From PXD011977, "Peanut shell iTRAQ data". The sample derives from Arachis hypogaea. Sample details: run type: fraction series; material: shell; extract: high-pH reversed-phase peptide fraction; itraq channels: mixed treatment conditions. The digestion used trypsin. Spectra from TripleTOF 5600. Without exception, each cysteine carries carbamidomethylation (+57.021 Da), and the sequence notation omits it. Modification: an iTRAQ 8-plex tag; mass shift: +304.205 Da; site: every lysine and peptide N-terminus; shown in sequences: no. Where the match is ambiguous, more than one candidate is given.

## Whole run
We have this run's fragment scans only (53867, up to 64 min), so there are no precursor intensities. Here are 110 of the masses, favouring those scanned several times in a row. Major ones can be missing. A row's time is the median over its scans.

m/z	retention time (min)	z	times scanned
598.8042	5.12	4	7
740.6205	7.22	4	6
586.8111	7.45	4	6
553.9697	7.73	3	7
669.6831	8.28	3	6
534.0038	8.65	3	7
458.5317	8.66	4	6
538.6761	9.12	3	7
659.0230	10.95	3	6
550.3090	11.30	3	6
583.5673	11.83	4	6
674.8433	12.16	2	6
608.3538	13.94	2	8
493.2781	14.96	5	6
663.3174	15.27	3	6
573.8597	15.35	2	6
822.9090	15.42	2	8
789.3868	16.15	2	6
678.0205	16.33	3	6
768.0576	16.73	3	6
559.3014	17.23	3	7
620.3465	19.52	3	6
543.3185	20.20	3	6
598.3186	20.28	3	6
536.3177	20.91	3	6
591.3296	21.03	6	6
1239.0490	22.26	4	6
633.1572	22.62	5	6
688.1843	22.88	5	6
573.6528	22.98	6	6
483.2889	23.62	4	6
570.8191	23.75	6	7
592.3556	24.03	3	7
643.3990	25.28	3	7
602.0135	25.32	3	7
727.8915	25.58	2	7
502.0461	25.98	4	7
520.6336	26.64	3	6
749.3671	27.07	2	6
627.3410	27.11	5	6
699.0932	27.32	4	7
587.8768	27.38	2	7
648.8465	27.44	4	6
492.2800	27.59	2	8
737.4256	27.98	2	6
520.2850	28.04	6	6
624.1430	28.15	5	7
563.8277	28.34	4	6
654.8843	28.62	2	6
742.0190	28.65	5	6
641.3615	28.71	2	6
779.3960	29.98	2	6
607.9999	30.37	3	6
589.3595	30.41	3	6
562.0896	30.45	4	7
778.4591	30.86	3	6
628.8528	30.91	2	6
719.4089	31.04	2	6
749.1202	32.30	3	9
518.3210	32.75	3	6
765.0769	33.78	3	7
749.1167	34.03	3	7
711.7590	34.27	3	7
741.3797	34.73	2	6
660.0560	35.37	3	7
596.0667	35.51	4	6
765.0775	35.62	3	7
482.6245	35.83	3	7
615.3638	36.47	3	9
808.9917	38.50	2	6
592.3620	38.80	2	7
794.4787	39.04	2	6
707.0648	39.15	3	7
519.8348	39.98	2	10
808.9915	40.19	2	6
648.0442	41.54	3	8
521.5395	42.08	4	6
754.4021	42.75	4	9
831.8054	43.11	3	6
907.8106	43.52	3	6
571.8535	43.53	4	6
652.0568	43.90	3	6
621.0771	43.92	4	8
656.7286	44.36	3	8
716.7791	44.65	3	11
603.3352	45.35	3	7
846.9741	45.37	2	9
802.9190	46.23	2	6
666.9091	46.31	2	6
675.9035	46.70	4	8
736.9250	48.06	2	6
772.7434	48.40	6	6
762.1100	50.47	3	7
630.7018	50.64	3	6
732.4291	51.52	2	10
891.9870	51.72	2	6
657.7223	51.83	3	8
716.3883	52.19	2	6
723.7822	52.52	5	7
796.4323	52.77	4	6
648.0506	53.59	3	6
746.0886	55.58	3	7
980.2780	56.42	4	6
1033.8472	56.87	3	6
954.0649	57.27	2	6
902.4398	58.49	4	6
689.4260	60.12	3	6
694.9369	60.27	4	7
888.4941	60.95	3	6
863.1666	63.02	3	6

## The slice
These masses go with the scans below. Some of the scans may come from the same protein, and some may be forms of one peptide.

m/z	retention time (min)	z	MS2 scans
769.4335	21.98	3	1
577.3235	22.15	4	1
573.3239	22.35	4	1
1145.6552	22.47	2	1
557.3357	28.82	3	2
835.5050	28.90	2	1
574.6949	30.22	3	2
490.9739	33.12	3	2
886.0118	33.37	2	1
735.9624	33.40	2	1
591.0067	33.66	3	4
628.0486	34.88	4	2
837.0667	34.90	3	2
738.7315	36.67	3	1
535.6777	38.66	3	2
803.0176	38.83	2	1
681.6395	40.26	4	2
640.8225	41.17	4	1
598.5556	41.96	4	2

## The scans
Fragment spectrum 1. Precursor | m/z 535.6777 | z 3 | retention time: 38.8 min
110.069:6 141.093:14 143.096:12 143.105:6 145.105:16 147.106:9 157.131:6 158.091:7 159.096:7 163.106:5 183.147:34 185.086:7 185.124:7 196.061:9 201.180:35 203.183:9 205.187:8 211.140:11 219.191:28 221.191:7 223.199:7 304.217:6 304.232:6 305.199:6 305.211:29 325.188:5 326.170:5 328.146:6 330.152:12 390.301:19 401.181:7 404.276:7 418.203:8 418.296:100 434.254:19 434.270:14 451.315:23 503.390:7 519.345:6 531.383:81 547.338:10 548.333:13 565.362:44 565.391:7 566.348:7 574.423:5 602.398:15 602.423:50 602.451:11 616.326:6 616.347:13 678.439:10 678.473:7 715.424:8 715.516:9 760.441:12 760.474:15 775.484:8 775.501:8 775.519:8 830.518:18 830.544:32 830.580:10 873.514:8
Best match: LIALDPLNK [99%]
From: FAD-binding PCMH-type domain-containing protein (Ahy_A02g007784, A0A445EDF0)
Assigned peaks:
cleaved tag	305.21
int(PLN)	325.19
int(LDP)	326.17
a1	390.30
b1	418.30
y1	451.32
a2	503.39
b2	531.38
y2-17	548.33
y2	565.36
a3	574.42
b3	602.42
y3	678.44
b4	715.52
y4	775.50
b5	830.52
y5-17	873.51

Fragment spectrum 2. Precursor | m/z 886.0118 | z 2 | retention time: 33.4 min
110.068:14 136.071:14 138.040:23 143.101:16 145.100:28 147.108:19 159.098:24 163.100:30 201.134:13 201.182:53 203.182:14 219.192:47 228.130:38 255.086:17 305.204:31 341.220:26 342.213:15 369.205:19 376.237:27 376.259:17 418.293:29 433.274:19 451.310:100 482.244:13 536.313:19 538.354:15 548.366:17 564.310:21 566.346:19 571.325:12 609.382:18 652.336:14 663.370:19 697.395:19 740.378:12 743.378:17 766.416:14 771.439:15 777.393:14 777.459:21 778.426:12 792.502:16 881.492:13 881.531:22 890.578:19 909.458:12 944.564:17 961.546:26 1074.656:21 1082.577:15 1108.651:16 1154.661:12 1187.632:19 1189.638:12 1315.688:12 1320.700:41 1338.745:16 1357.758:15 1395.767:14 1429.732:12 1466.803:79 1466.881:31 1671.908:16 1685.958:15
Best match: AGMVNLALMDK [99%]
From: FAD-binding PCMH-type domain-containing protein (Ahy_A02g007784, A0A445EDF0)
Assigned peaks:
b2	433.27
y1	451.31
a3	536.31
b3	564.31
y2	566.35
b4	663.37
y3	697.40
y5	881.49
b7	961.55
y7	1108.65
b10	1320.70
y9	1338.75
y10	1395.77

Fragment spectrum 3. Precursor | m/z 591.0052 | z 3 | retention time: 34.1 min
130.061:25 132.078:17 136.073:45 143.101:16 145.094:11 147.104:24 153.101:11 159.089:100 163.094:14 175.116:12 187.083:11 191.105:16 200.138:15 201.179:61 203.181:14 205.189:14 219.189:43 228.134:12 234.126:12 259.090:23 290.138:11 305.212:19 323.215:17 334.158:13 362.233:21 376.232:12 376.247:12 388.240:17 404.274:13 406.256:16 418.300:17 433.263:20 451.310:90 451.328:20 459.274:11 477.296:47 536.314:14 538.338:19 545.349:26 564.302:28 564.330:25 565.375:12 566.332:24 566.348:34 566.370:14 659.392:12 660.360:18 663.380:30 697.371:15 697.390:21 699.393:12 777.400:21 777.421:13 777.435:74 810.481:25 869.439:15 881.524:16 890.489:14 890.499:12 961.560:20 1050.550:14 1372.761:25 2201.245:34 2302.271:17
The same neutral mass as scan 2, in a different charge state. Recurring here: that scan's b2, b3, b4, b7, y1, y2 and y3.
Best match: AGMVNLALMDK [99%]
From: FAD-binding PCMH-type domain-containing protein (Ahy_A02g007784, A0A445EDF0)
Assigned peaks:
cleaved tag	305.21
b1	376.25
b2	433.26
y1	451.31
a3	536.31
b3	564.30
y2	566.35
b4	663.38
y3	697.39
b5	777.42
y4	810.48
y5	881.52
b6	890.50
b7	961.56

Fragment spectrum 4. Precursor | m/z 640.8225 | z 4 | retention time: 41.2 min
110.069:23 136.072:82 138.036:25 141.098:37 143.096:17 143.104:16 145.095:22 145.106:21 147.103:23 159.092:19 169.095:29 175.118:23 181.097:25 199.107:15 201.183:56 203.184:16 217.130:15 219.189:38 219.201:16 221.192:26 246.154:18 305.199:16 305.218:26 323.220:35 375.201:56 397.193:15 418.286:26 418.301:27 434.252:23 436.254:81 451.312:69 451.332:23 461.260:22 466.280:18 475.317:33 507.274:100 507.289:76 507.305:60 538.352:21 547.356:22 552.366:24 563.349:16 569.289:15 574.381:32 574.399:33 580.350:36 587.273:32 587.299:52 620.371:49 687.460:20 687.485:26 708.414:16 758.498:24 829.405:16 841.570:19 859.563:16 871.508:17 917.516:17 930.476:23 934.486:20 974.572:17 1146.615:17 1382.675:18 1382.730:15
Best match: unknown

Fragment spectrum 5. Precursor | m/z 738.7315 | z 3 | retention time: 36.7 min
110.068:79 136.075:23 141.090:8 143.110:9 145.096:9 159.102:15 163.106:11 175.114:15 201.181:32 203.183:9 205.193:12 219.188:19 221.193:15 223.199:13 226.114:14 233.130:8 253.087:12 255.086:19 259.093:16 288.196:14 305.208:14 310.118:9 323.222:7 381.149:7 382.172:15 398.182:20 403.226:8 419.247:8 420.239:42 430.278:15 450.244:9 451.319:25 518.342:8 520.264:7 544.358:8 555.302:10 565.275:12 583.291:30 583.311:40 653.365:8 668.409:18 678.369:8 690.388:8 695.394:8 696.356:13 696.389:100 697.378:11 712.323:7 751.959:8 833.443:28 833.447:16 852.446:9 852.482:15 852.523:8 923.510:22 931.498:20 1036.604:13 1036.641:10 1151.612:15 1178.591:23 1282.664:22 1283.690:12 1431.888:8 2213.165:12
Best match: DYIHVMDLADGHIAALR [99%]
From: UDP-glucose 4-epimerase (Ahy_A03g012521, A0A445DTQ4)
Assigned peaks:
imm Y	136.08
int(DGH)	310.12
b1	420.24
y4	430.28
a2	555.30
b2	583.31
b3-18	678.37
b3	696.39
b4	833.45
y8	852.48
y9	923.51
y10	1036.60
y11	1151.61
b7	1178.59
y12	1282.66

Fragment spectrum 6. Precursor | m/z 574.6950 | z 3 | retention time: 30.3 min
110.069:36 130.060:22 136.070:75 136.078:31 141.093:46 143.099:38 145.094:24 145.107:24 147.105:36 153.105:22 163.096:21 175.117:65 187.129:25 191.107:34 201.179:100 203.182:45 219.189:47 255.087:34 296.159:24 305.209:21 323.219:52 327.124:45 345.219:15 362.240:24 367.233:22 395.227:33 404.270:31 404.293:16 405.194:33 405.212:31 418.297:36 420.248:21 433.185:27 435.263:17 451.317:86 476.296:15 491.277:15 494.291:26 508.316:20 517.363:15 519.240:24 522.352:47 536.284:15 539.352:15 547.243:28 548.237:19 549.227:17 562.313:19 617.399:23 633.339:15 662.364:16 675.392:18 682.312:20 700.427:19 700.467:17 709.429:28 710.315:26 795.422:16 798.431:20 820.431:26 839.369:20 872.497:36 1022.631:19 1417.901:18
Best match: KLGDLLEVAR [90%]
From: NADP-dependent oxidoreductase domain-containing protein (Ahy_A02g007109, A0A445EC33)
Assigned peaks:
y1	175.12
cleaved tag	305.21
y3	345.22
y6	700.43
y7-17	798.43
b4	1022.63

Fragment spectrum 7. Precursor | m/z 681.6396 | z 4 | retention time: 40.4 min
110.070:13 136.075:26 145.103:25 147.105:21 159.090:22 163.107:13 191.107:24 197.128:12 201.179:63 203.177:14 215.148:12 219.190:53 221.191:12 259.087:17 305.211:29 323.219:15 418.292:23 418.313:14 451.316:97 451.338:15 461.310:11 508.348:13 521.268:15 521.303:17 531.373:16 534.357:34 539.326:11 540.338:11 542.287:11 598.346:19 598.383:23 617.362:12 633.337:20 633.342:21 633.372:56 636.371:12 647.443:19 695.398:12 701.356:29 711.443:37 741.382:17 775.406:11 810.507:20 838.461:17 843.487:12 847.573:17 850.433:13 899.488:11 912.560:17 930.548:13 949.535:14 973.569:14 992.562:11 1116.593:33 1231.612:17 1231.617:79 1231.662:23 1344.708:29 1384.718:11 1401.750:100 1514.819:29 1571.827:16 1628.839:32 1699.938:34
Best match: RGDPVTADDLGLGGALTVLM[Oxidation]K [99%]
From: Formate--tetrahydrofolate ligase (Ahy_B09g099514, A0A444XUW9)
Assigned peaks:
int(PV)	197.13
cleaved tag	305.21
y1	451.32
b1	461.31
y2-64	534.36
y7-18(2+)	539.33
y2	598.35
b3	633.37
b11(2+)	701.36
y3	711.44
y4	810.51
b15(2+)	850.43
b6	930.55
b8	1116.59
b9	1231.62
b10	1344.71
b11-17	1384.72
b11	1401.75
b12	1514.82
b13	1571.83
b14	1628.84

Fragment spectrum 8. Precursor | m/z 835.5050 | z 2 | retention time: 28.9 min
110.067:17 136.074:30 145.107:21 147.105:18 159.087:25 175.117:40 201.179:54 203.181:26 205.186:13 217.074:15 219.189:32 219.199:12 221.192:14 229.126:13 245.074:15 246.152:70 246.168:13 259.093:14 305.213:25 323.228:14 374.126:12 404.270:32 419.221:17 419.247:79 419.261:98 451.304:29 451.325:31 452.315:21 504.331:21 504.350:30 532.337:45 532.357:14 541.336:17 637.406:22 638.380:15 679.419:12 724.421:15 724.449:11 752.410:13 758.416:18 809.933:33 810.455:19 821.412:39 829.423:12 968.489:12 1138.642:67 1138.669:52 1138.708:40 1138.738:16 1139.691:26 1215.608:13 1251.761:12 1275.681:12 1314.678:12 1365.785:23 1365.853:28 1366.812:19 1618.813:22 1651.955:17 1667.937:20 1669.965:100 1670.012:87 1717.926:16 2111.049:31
Best match: NIPVIAAGGIVDAR [90%]
From: Nitronate monooxygenase domain-containing protein (Ahy_B10g101241, A0A444WZ35)
Assigned peaks:
y1	175.12
y2-17	229.13
y2	246.15
cleaved tag	305.21
b1	419.26
a2	504.35
b2	532.34
y8	758.42
y12	1138.67
y13	1251.76

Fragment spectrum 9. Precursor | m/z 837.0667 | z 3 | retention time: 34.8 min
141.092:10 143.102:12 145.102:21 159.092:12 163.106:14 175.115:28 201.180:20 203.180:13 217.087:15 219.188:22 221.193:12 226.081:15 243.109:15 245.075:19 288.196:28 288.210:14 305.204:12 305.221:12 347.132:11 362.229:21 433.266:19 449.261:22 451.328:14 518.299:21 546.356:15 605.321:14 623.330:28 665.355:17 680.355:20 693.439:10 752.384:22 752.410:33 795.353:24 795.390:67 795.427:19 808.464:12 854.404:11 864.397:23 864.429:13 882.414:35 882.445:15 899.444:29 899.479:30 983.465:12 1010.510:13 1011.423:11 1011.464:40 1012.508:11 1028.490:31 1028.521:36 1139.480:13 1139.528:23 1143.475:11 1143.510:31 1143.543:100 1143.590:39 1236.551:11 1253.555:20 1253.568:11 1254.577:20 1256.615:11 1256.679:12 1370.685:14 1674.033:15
Best match: GSSSGDSEQNIDEFSFTELR [99%]
From: FAD-binding PCMH-type domain-containing protein (Ahy_A02g007784, A0A445EDF0)
Assigned peaks:
int(QN)	243.11
int(DE)	245.08
b1	362.23
b2	449.26
y4	518.30
b4-18	605.32
b4	623.33
y5	665.36
b5	680.36
y6	752.38
b6	795.39
b7-18	864.40
b7	882.41
y7-17	882.45
y7	899.48
a8	983.47
y8-18	1010.51
b8	1011.46
y8	1028.49
b9	1139.53
y9	1143.54
b10-17	1236.55
b10	1253.56
y10	1256.62
y11	1370.69

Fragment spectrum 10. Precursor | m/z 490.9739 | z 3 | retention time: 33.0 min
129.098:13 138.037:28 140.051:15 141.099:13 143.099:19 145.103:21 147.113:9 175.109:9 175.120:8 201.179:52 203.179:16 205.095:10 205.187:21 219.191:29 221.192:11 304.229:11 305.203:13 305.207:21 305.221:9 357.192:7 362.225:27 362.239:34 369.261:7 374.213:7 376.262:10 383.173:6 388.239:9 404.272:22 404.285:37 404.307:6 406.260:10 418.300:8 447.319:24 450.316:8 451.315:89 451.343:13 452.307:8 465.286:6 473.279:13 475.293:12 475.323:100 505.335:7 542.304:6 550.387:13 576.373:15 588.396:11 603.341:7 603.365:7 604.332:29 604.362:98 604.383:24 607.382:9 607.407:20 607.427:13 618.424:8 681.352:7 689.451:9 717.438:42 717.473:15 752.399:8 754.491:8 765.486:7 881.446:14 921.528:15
Best match: GLELFGVK [99%]
From: Translation machinery-associated protein 22 (Ahy_B03g065687, A0A445A2A0)
Assigned peaks:
b1	362.24
a2	447.32
y1	451.32
b2	475.32
y2	550.39
a3	576.37
b3	604.36
y3	607.41
a4	689.45
b4	717.44
y4	754.49
b6	921.53

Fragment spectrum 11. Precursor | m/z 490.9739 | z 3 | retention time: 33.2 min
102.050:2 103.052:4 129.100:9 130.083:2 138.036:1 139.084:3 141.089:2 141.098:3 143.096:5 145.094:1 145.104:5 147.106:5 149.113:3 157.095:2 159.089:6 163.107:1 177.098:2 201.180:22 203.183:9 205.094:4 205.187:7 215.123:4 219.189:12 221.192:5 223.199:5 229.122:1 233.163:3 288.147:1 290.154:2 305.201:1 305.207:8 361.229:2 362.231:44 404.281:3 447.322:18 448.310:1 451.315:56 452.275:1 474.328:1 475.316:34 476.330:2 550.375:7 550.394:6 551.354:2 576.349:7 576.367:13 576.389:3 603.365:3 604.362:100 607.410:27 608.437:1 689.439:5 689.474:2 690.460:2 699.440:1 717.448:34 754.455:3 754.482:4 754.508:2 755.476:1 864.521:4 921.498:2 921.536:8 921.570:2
The same precursor as scan 10 and at about the same time. Shared peaks include that scan's b2, b3, b4, b6, y1, y2, y3 and y4.
Best match: GLELFGVK [99%]
From: Translation machinery-associated protein 22 (Ahy_B03g065687, A0A445A2A0)
Assigned peaks:
b1	362.23
a2	447.32
y1	451.32
b2	475.32
y2	550.39
a3	576.37
b3	604.36
y3	607.41
b4-18	699.44
b4	717.45
y4	754.48
b5	864.52
b6	921.54

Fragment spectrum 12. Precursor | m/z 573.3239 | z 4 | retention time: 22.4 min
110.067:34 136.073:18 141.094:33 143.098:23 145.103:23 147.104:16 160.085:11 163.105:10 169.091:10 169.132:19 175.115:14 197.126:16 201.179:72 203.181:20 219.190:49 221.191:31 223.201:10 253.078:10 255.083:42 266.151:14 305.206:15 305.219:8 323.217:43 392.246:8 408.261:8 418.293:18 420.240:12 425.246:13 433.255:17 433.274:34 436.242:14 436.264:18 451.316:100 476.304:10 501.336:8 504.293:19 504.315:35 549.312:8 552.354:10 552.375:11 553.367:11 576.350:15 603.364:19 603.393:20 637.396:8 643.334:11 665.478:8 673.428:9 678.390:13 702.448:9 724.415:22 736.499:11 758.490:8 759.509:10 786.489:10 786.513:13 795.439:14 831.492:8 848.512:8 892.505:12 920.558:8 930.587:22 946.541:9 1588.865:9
Best match: QAVVEDPVIDPVSGEK [90%]
From: a variant or close relative of V-type proton ATPase subunit a (Ahy_B03g068060, A0A445A8H3)
Assigned peaks:
b1	433.27
y1	451.32
a2	476.30
b2	504.32
b4	702.45
y4	724.42
b5	831.49
y12	1588.87

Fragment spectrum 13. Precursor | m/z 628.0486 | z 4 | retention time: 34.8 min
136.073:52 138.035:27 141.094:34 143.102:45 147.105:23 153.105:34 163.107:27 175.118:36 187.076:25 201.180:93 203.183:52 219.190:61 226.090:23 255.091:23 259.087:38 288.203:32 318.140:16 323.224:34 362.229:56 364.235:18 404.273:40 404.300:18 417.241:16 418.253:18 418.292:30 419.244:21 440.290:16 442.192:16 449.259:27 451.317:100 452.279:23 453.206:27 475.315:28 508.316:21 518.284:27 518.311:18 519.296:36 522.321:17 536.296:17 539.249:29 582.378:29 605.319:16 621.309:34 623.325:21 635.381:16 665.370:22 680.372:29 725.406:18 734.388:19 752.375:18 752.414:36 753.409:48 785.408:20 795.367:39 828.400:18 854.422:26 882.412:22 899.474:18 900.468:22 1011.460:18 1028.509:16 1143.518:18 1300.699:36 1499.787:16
Same neutral mass as scan 9, in a different charge state and at about the same time. The peaks in common include scan 9's b2, b4, b7, b8, y5, y7, y8 and y9.
Best match: GSSSGDSEQNIDEFSFTELR [99%]
From: FAD-binding PCMH-type domain-containing protein (Ahy_A02g007784, A0A445EDF0)
Assigned peaks:
y1	175.12
y2	288.20
b1	362.23
y3	417.24
b2	449.26
y4	518.28
b3	536.30
b4-18	605.32
b4	623.33
y5	665.37
y6-18	734.39
b6	795.37
b7	882.41
y7	899.47
b8	1011.46
y8	1028.51
y9	1143.52

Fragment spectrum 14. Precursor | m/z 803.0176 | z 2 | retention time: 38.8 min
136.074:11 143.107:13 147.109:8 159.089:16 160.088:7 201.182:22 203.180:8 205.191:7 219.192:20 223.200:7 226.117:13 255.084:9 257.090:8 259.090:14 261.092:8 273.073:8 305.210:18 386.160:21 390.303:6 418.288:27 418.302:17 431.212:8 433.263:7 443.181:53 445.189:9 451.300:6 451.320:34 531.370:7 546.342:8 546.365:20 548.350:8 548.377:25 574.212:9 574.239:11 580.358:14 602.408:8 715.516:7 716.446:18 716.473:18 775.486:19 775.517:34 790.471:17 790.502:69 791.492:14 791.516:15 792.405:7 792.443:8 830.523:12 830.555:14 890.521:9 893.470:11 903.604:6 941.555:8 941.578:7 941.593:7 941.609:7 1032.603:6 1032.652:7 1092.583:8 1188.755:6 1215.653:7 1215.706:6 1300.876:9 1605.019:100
The same neutral mass as scan 1, in a different charge state and at about the same time. The peaks in common include that scan's b1, b2, b4, b5, y1 and y4.
Best match: LIALDPLNK [90%]
From: FAD-binding PCMH-type domain-containing protein (Ahy_A02g007784, A0A445EDF0)
Assigned peaks:
cleaved tag	305.21
a1	390.30
b1	418.30
y1	451.32
b2	531.37
b3	602.41
b4	715.52
y4	775.49
b5	830.52
y5	890.52
parent	1605.02

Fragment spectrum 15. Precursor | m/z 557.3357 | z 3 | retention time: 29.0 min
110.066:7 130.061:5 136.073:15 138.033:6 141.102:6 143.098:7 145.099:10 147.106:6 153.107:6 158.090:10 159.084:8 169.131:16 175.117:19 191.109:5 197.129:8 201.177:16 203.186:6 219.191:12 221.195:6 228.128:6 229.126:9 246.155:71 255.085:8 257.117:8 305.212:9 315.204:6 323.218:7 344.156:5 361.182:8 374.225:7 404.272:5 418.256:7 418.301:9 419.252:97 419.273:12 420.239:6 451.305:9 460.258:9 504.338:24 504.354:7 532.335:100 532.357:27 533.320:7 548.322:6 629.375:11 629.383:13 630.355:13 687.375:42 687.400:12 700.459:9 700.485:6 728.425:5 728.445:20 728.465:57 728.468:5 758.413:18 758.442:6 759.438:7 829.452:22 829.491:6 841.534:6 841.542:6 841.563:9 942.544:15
The same neutral mass as scan 8, at another charge and at about the same time. The peaks in common include scan 8's b1, b2, y1, y2 and y8.
Best match: NIPVIAAGGIVDAR [99%]
From: Nitronate monooxygenase domain-containing protein (Ahy_B10g101241, A0A444WZ35)
Assigned peaks:
y1-17	158.09
y1	175.12
int(PV)	197.13
y2-17	229.13
y2	246.16
cleaved tag	305.21
y3-17	344.16
y3	361.18
b1	419.25
y4	460.26
a2	504.34
b2	532.34
b3	629.38
y6	630.36
y7	687.38
a4	700.46
b4	728.47
y8	758.41
y9	829.45
b5	841.54
y10	942.54

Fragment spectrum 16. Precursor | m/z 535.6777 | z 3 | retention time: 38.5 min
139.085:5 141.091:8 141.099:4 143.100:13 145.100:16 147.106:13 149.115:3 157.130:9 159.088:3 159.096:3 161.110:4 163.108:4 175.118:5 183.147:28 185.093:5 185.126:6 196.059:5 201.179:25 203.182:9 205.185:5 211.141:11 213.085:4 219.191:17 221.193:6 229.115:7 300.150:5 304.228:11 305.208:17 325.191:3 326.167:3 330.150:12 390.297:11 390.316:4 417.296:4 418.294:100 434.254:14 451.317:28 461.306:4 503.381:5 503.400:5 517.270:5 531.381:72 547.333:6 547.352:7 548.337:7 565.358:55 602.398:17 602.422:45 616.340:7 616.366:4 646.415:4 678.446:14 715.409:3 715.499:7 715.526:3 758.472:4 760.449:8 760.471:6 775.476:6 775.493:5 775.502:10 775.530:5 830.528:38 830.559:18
The same precursor as scan 1 and at about the same time. Recurring here: that scan's b2, b3, b4, b5, y1, y2, y3 and y4.
Best match: LIALDPLNK [99%]
From: FAD-binding PCMH-type domain-containing protein (Ahy_A02g007784, A0A445EDF0)
Assigned peaks:
int(DP-28)	185.09
int(IA)	185.13
int(DP)	213.09
a1	390.30
b1	418.29
y1	451.32
a2	503.38
b2	531.38
y2-18	547.35
y2-17	548.34
y2	565.36
b3	602.42
y3	678.45
b4	715.50
y4-17	758.47
y4	775.50
b5	830.53

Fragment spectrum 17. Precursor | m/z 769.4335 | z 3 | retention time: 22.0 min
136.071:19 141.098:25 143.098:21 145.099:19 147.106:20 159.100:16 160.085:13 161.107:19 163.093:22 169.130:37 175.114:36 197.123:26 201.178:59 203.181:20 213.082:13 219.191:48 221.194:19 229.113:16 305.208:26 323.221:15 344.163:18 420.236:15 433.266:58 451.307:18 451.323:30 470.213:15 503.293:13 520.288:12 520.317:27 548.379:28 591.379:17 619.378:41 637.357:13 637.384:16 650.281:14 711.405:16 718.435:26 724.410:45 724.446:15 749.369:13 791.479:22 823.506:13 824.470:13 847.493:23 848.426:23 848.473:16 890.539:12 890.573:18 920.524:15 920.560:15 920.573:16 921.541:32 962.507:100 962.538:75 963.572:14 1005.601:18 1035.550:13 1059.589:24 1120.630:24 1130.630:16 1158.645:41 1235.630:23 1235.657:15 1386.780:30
Best match: QSVVEDPVIDPVSGEK [99%]
From: V-type proton ATPase subunit a (Ahy_B03g068060, A0A445A8H3)
Assigned peaks:
b1	433.27
y1	451.32
a3	591.38
b3	619.38
y3	637.38
b4	718.44
y4	724.41
b5	847.49
y6	920.52
b6	962.51
y7	1035.55
y8-18	1130.63
b8	1158.65

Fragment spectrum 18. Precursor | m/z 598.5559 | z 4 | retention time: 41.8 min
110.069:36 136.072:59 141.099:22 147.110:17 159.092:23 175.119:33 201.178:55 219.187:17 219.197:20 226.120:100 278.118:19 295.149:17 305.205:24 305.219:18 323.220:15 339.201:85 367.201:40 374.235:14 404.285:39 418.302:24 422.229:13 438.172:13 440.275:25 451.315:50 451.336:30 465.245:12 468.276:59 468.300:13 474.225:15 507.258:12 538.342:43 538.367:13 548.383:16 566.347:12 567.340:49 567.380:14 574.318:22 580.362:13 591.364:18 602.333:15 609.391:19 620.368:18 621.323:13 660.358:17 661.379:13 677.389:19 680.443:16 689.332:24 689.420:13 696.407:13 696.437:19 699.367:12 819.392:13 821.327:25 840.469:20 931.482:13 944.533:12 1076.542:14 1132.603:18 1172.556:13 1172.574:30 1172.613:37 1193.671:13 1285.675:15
Best match: YVINYDFPGSLEDYVHR [90%]
From: RNA helicase (Ahy_A08g038947, A0A445BUS5)
Assigned peaks:
imm H	110.07
y1	175.12
y2-17	295.15
a1	440.28
b1	468.28
b2	567.34
y4	574.32
y5	689.33
y10	1172.57

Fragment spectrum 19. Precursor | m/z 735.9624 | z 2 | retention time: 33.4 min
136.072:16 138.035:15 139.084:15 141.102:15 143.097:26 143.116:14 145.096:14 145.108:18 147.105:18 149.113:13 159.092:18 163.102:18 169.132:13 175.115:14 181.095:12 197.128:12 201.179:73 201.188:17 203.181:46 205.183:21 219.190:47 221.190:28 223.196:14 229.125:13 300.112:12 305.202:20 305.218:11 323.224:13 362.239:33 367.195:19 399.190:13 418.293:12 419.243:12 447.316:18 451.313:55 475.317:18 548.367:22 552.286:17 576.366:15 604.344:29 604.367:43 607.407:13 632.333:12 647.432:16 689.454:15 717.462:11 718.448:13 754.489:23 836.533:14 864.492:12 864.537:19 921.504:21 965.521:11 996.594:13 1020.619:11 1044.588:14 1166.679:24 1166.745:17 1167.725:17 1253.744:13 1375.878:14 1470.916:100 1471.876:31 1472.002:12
The same neutral mass as scan 10, in a different charge state and at about the same time. The peaks in common include scan 10's b1, b2, b3, y1, y3 and y4.
Best match: GLELFGVK [98%]
From: Translation machinery-associated protein 22 (Ahy_B03g065687, A0A445A2A0)
Assigned peaks:
b1	362.24
a2	447.32
y1	451.31
b2	475.32
a3	576.37
b3	604.37
y3	607.41
y4	754.49
y6	996.59
b7	1020.62
parent	1470.92

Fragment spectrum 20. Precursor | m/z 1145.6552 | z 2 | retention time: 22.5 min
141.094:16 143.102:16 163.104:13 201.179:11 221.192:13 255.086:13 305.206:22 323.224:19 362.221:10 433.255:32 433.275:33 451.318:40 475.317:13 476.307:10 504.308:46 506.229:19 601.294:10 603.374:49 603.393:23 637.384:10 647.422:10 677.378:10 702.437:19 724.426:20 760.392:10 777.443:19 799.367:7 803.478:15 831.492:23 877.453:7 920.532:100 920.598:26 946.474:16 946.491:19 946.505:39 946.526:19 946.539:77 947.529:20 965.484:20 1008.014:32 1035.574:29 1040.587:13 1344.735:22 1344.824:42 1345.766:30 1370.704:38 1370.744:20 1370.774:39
Same neutral mass as scan 12, at another charge and at about the same time. Recurring here: that scan's b1, b2, b4, b5, y1 and y4.
Best match: QAVVEDPVIDPVSGEK [99%]
From: a variant or close relative of V-type proton ATPase subunit a (Ahy_B03g068060, A0A445A8H3)
Assigned peaks:
b1	433.28
y1	451.32
a2	476.31
b2	504.31
b3	603.37
y3	637.38
b4	702.44
y4	724.43
b5	831.49
y6	920.53
b6	946.51
y7	1035.57
b10	1370.74

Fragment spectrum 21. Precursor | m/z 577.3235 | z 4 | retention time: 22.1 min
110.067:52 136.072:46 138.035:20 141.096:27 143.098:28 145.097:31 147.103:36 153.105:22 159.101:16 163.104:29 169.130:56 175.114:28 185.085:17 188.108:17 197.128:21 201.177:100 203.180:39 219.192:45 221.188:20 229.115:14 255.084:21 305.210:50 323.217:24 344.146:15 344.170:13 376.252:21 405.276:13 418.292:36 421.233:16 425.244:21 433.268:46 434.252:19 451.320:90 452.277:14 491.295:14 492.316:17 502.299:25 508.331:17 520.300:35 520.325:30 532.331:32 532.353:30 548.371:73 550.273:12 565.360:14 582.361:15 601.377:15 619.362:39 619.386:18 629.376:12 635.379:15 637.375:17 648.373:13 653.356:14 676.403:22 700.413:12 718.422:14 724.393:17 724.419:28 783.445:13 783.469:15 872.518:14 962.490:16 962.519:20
Same neutral mass as scan 17, in a different charge state and at about the same time. Shared peaks include that scan's b1, b3, b4, b6, y1, y3 and y4.
Best match: QSVVEDPVIDPVSGEK [90%]
From: V-type proton ATPase subunit a (Ahy_B03g068060, A0A445A8H3)
Assigned peaks:
cleaved tag	305.21
a1	405.28
b1	433.27
y1	451.32
a2	492.32
b2-18	502.30
b2	520.30
b3	619.36
y3	637.38
b4-18	700.41
b4	718.42
y4	724.42
b6	962.52

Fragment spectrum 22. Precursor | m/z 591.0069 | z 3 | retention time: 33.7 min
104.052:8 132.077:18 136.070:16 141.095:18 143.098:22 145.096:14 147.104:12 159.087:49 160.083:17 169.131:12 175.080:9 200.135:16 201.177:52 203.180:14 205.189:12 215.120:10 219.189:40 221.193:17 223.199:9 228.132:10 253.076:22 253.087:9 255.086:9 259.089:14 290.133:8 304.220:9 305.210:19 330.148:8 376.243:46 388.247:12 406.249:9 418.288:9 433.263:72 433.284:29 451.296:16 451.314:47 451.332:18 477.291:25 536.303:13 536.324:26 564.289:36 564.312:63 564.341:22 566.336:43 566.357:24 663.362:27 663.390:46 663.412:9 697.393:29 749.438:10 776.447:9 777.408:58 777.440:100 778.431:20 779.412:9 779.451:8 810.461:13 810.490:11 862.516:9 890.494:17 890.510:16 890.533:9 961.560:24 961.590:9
The same precursor as scan 3 and at about the same time. Shared peaks include that scan's b3, b4, b5, b6, b7, y1, y2 and y3.
Best match: AGMVNLALMDK [99%]
From: FAD-binding PCMH-type domain-containing protein (Ahy_A02g007784, A0A445EDF0)
Assigned peaks:
imm M	104.05
cleaved tag	305.21
b1	376.24
b2	433.26
y1	451.31
a3	536.32
b3	564.31
y2	566.34
b4	663.39
y3	697.39
b5	777.41
y4	810.46
b6	890.51
b7	961.56

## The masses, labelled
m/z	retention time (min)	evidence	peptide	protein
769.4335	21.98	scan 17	QSVVEDPVIDPVSGEK	V-type proton ATPase subunit a (A0A445A8H3)
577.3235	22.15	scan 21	QSVVEDPVIDPVSGEK	V-type proton ATPase subunit a (A0A445A8H3)
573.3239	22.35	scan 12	QAVVEDPVIDPVSGEK	a variant or close relative of V-type proton ATPase subunit a (A0A445A8H3)
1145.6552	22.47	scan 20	QAVVEDPVIDPVSGEK	a variant or close relative of V-type proton ATPase subunit a (A0A445A8H3)
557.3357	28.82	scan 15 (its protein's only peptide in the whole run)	NIPVIAAGGIVDAR	Nitronate monooxygenase domain-containing protein (A0A444WZ35) (rests on one peptide)
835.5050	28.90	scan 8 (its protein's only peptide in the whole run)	NIPVIAAGGIVDAR	Nitronate monooxygenase domain-containing protein (A0A444WZ35) (rests on one peptide)
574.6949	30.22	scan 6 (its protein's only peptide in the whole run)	KLGDLLEVAR	NADP-dependent oxidoreductase domain-containing protein (A0A445EC33) (rests on one peptide)
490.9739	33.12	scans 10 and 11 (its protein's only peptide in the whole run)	GLELFGVK	Translation machinery-associated protein 22 (A0A445A2A0) (rests on one peptide)
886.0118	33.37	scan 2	AGMVNLALMDK	FAD-binding PCMH-type domain-containing protein (A0A445EDF0)
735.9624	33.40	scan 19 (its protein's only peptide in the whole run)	GLELFGVK	Translation machinery-associated protein 22 (A0A445A2A0) (rests on one peptide)
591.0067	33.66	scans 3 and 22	AGMVNLALMDK	FAD-binding PCMH-type domain-containing protein (A0A445EDF0)
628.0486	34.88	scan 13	GSSSGDSEQNIDEFSFTELR	FAD-binding PCMH-type domain-containing protein (A0A445EDF0)
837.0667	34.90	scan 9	GSSSGDSEQNIDEFSFTELR	FAD-binding PCMH-type domain-containing protein (A0A445EDF0)
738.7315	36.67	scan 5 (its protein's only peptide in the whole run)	DYIHVMDLADGHIAALR	UDP-glucose 4-epimerase (A0A445DTQ4) (rests on one peptide)
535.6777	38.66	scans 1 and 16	LIALDPLNK	FAD-binding PCMH-type domain-containing protein (A0A445EDF0)
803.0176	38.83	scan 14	LIALDPLNK	FAD-binding PCMH-type domain-containing protein (A0A445EDF0)
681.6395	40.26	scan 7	RGDPVTADDLGLGGALTVLM[Oxidation]K	Formate--tetrahydrofolate ligase (A0A444XUW9)
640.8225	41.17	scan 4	no label	-
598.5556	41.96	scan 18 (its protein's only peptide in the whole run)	YVINYDFPGSLEDYVHR	RNA helicase (A0A445BUS5) (rests on one peptide)

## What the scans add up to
- Scans 1, 2, 3, 9, 13, 14, 16 and 22: 3 peptides of FAD-binding PCMH-type domain-containing protein (Ahy_A02g007784, A0A445EDF0). These scans cover residues 158-168, 368-387 and 390-398 of its 862 residues.
- Scans 12, 17, 20 and 21: 2 peptides of V-type proton ATPase subunit a (Ahy_B03g068060, A0A445A8H3) or of its close relatives.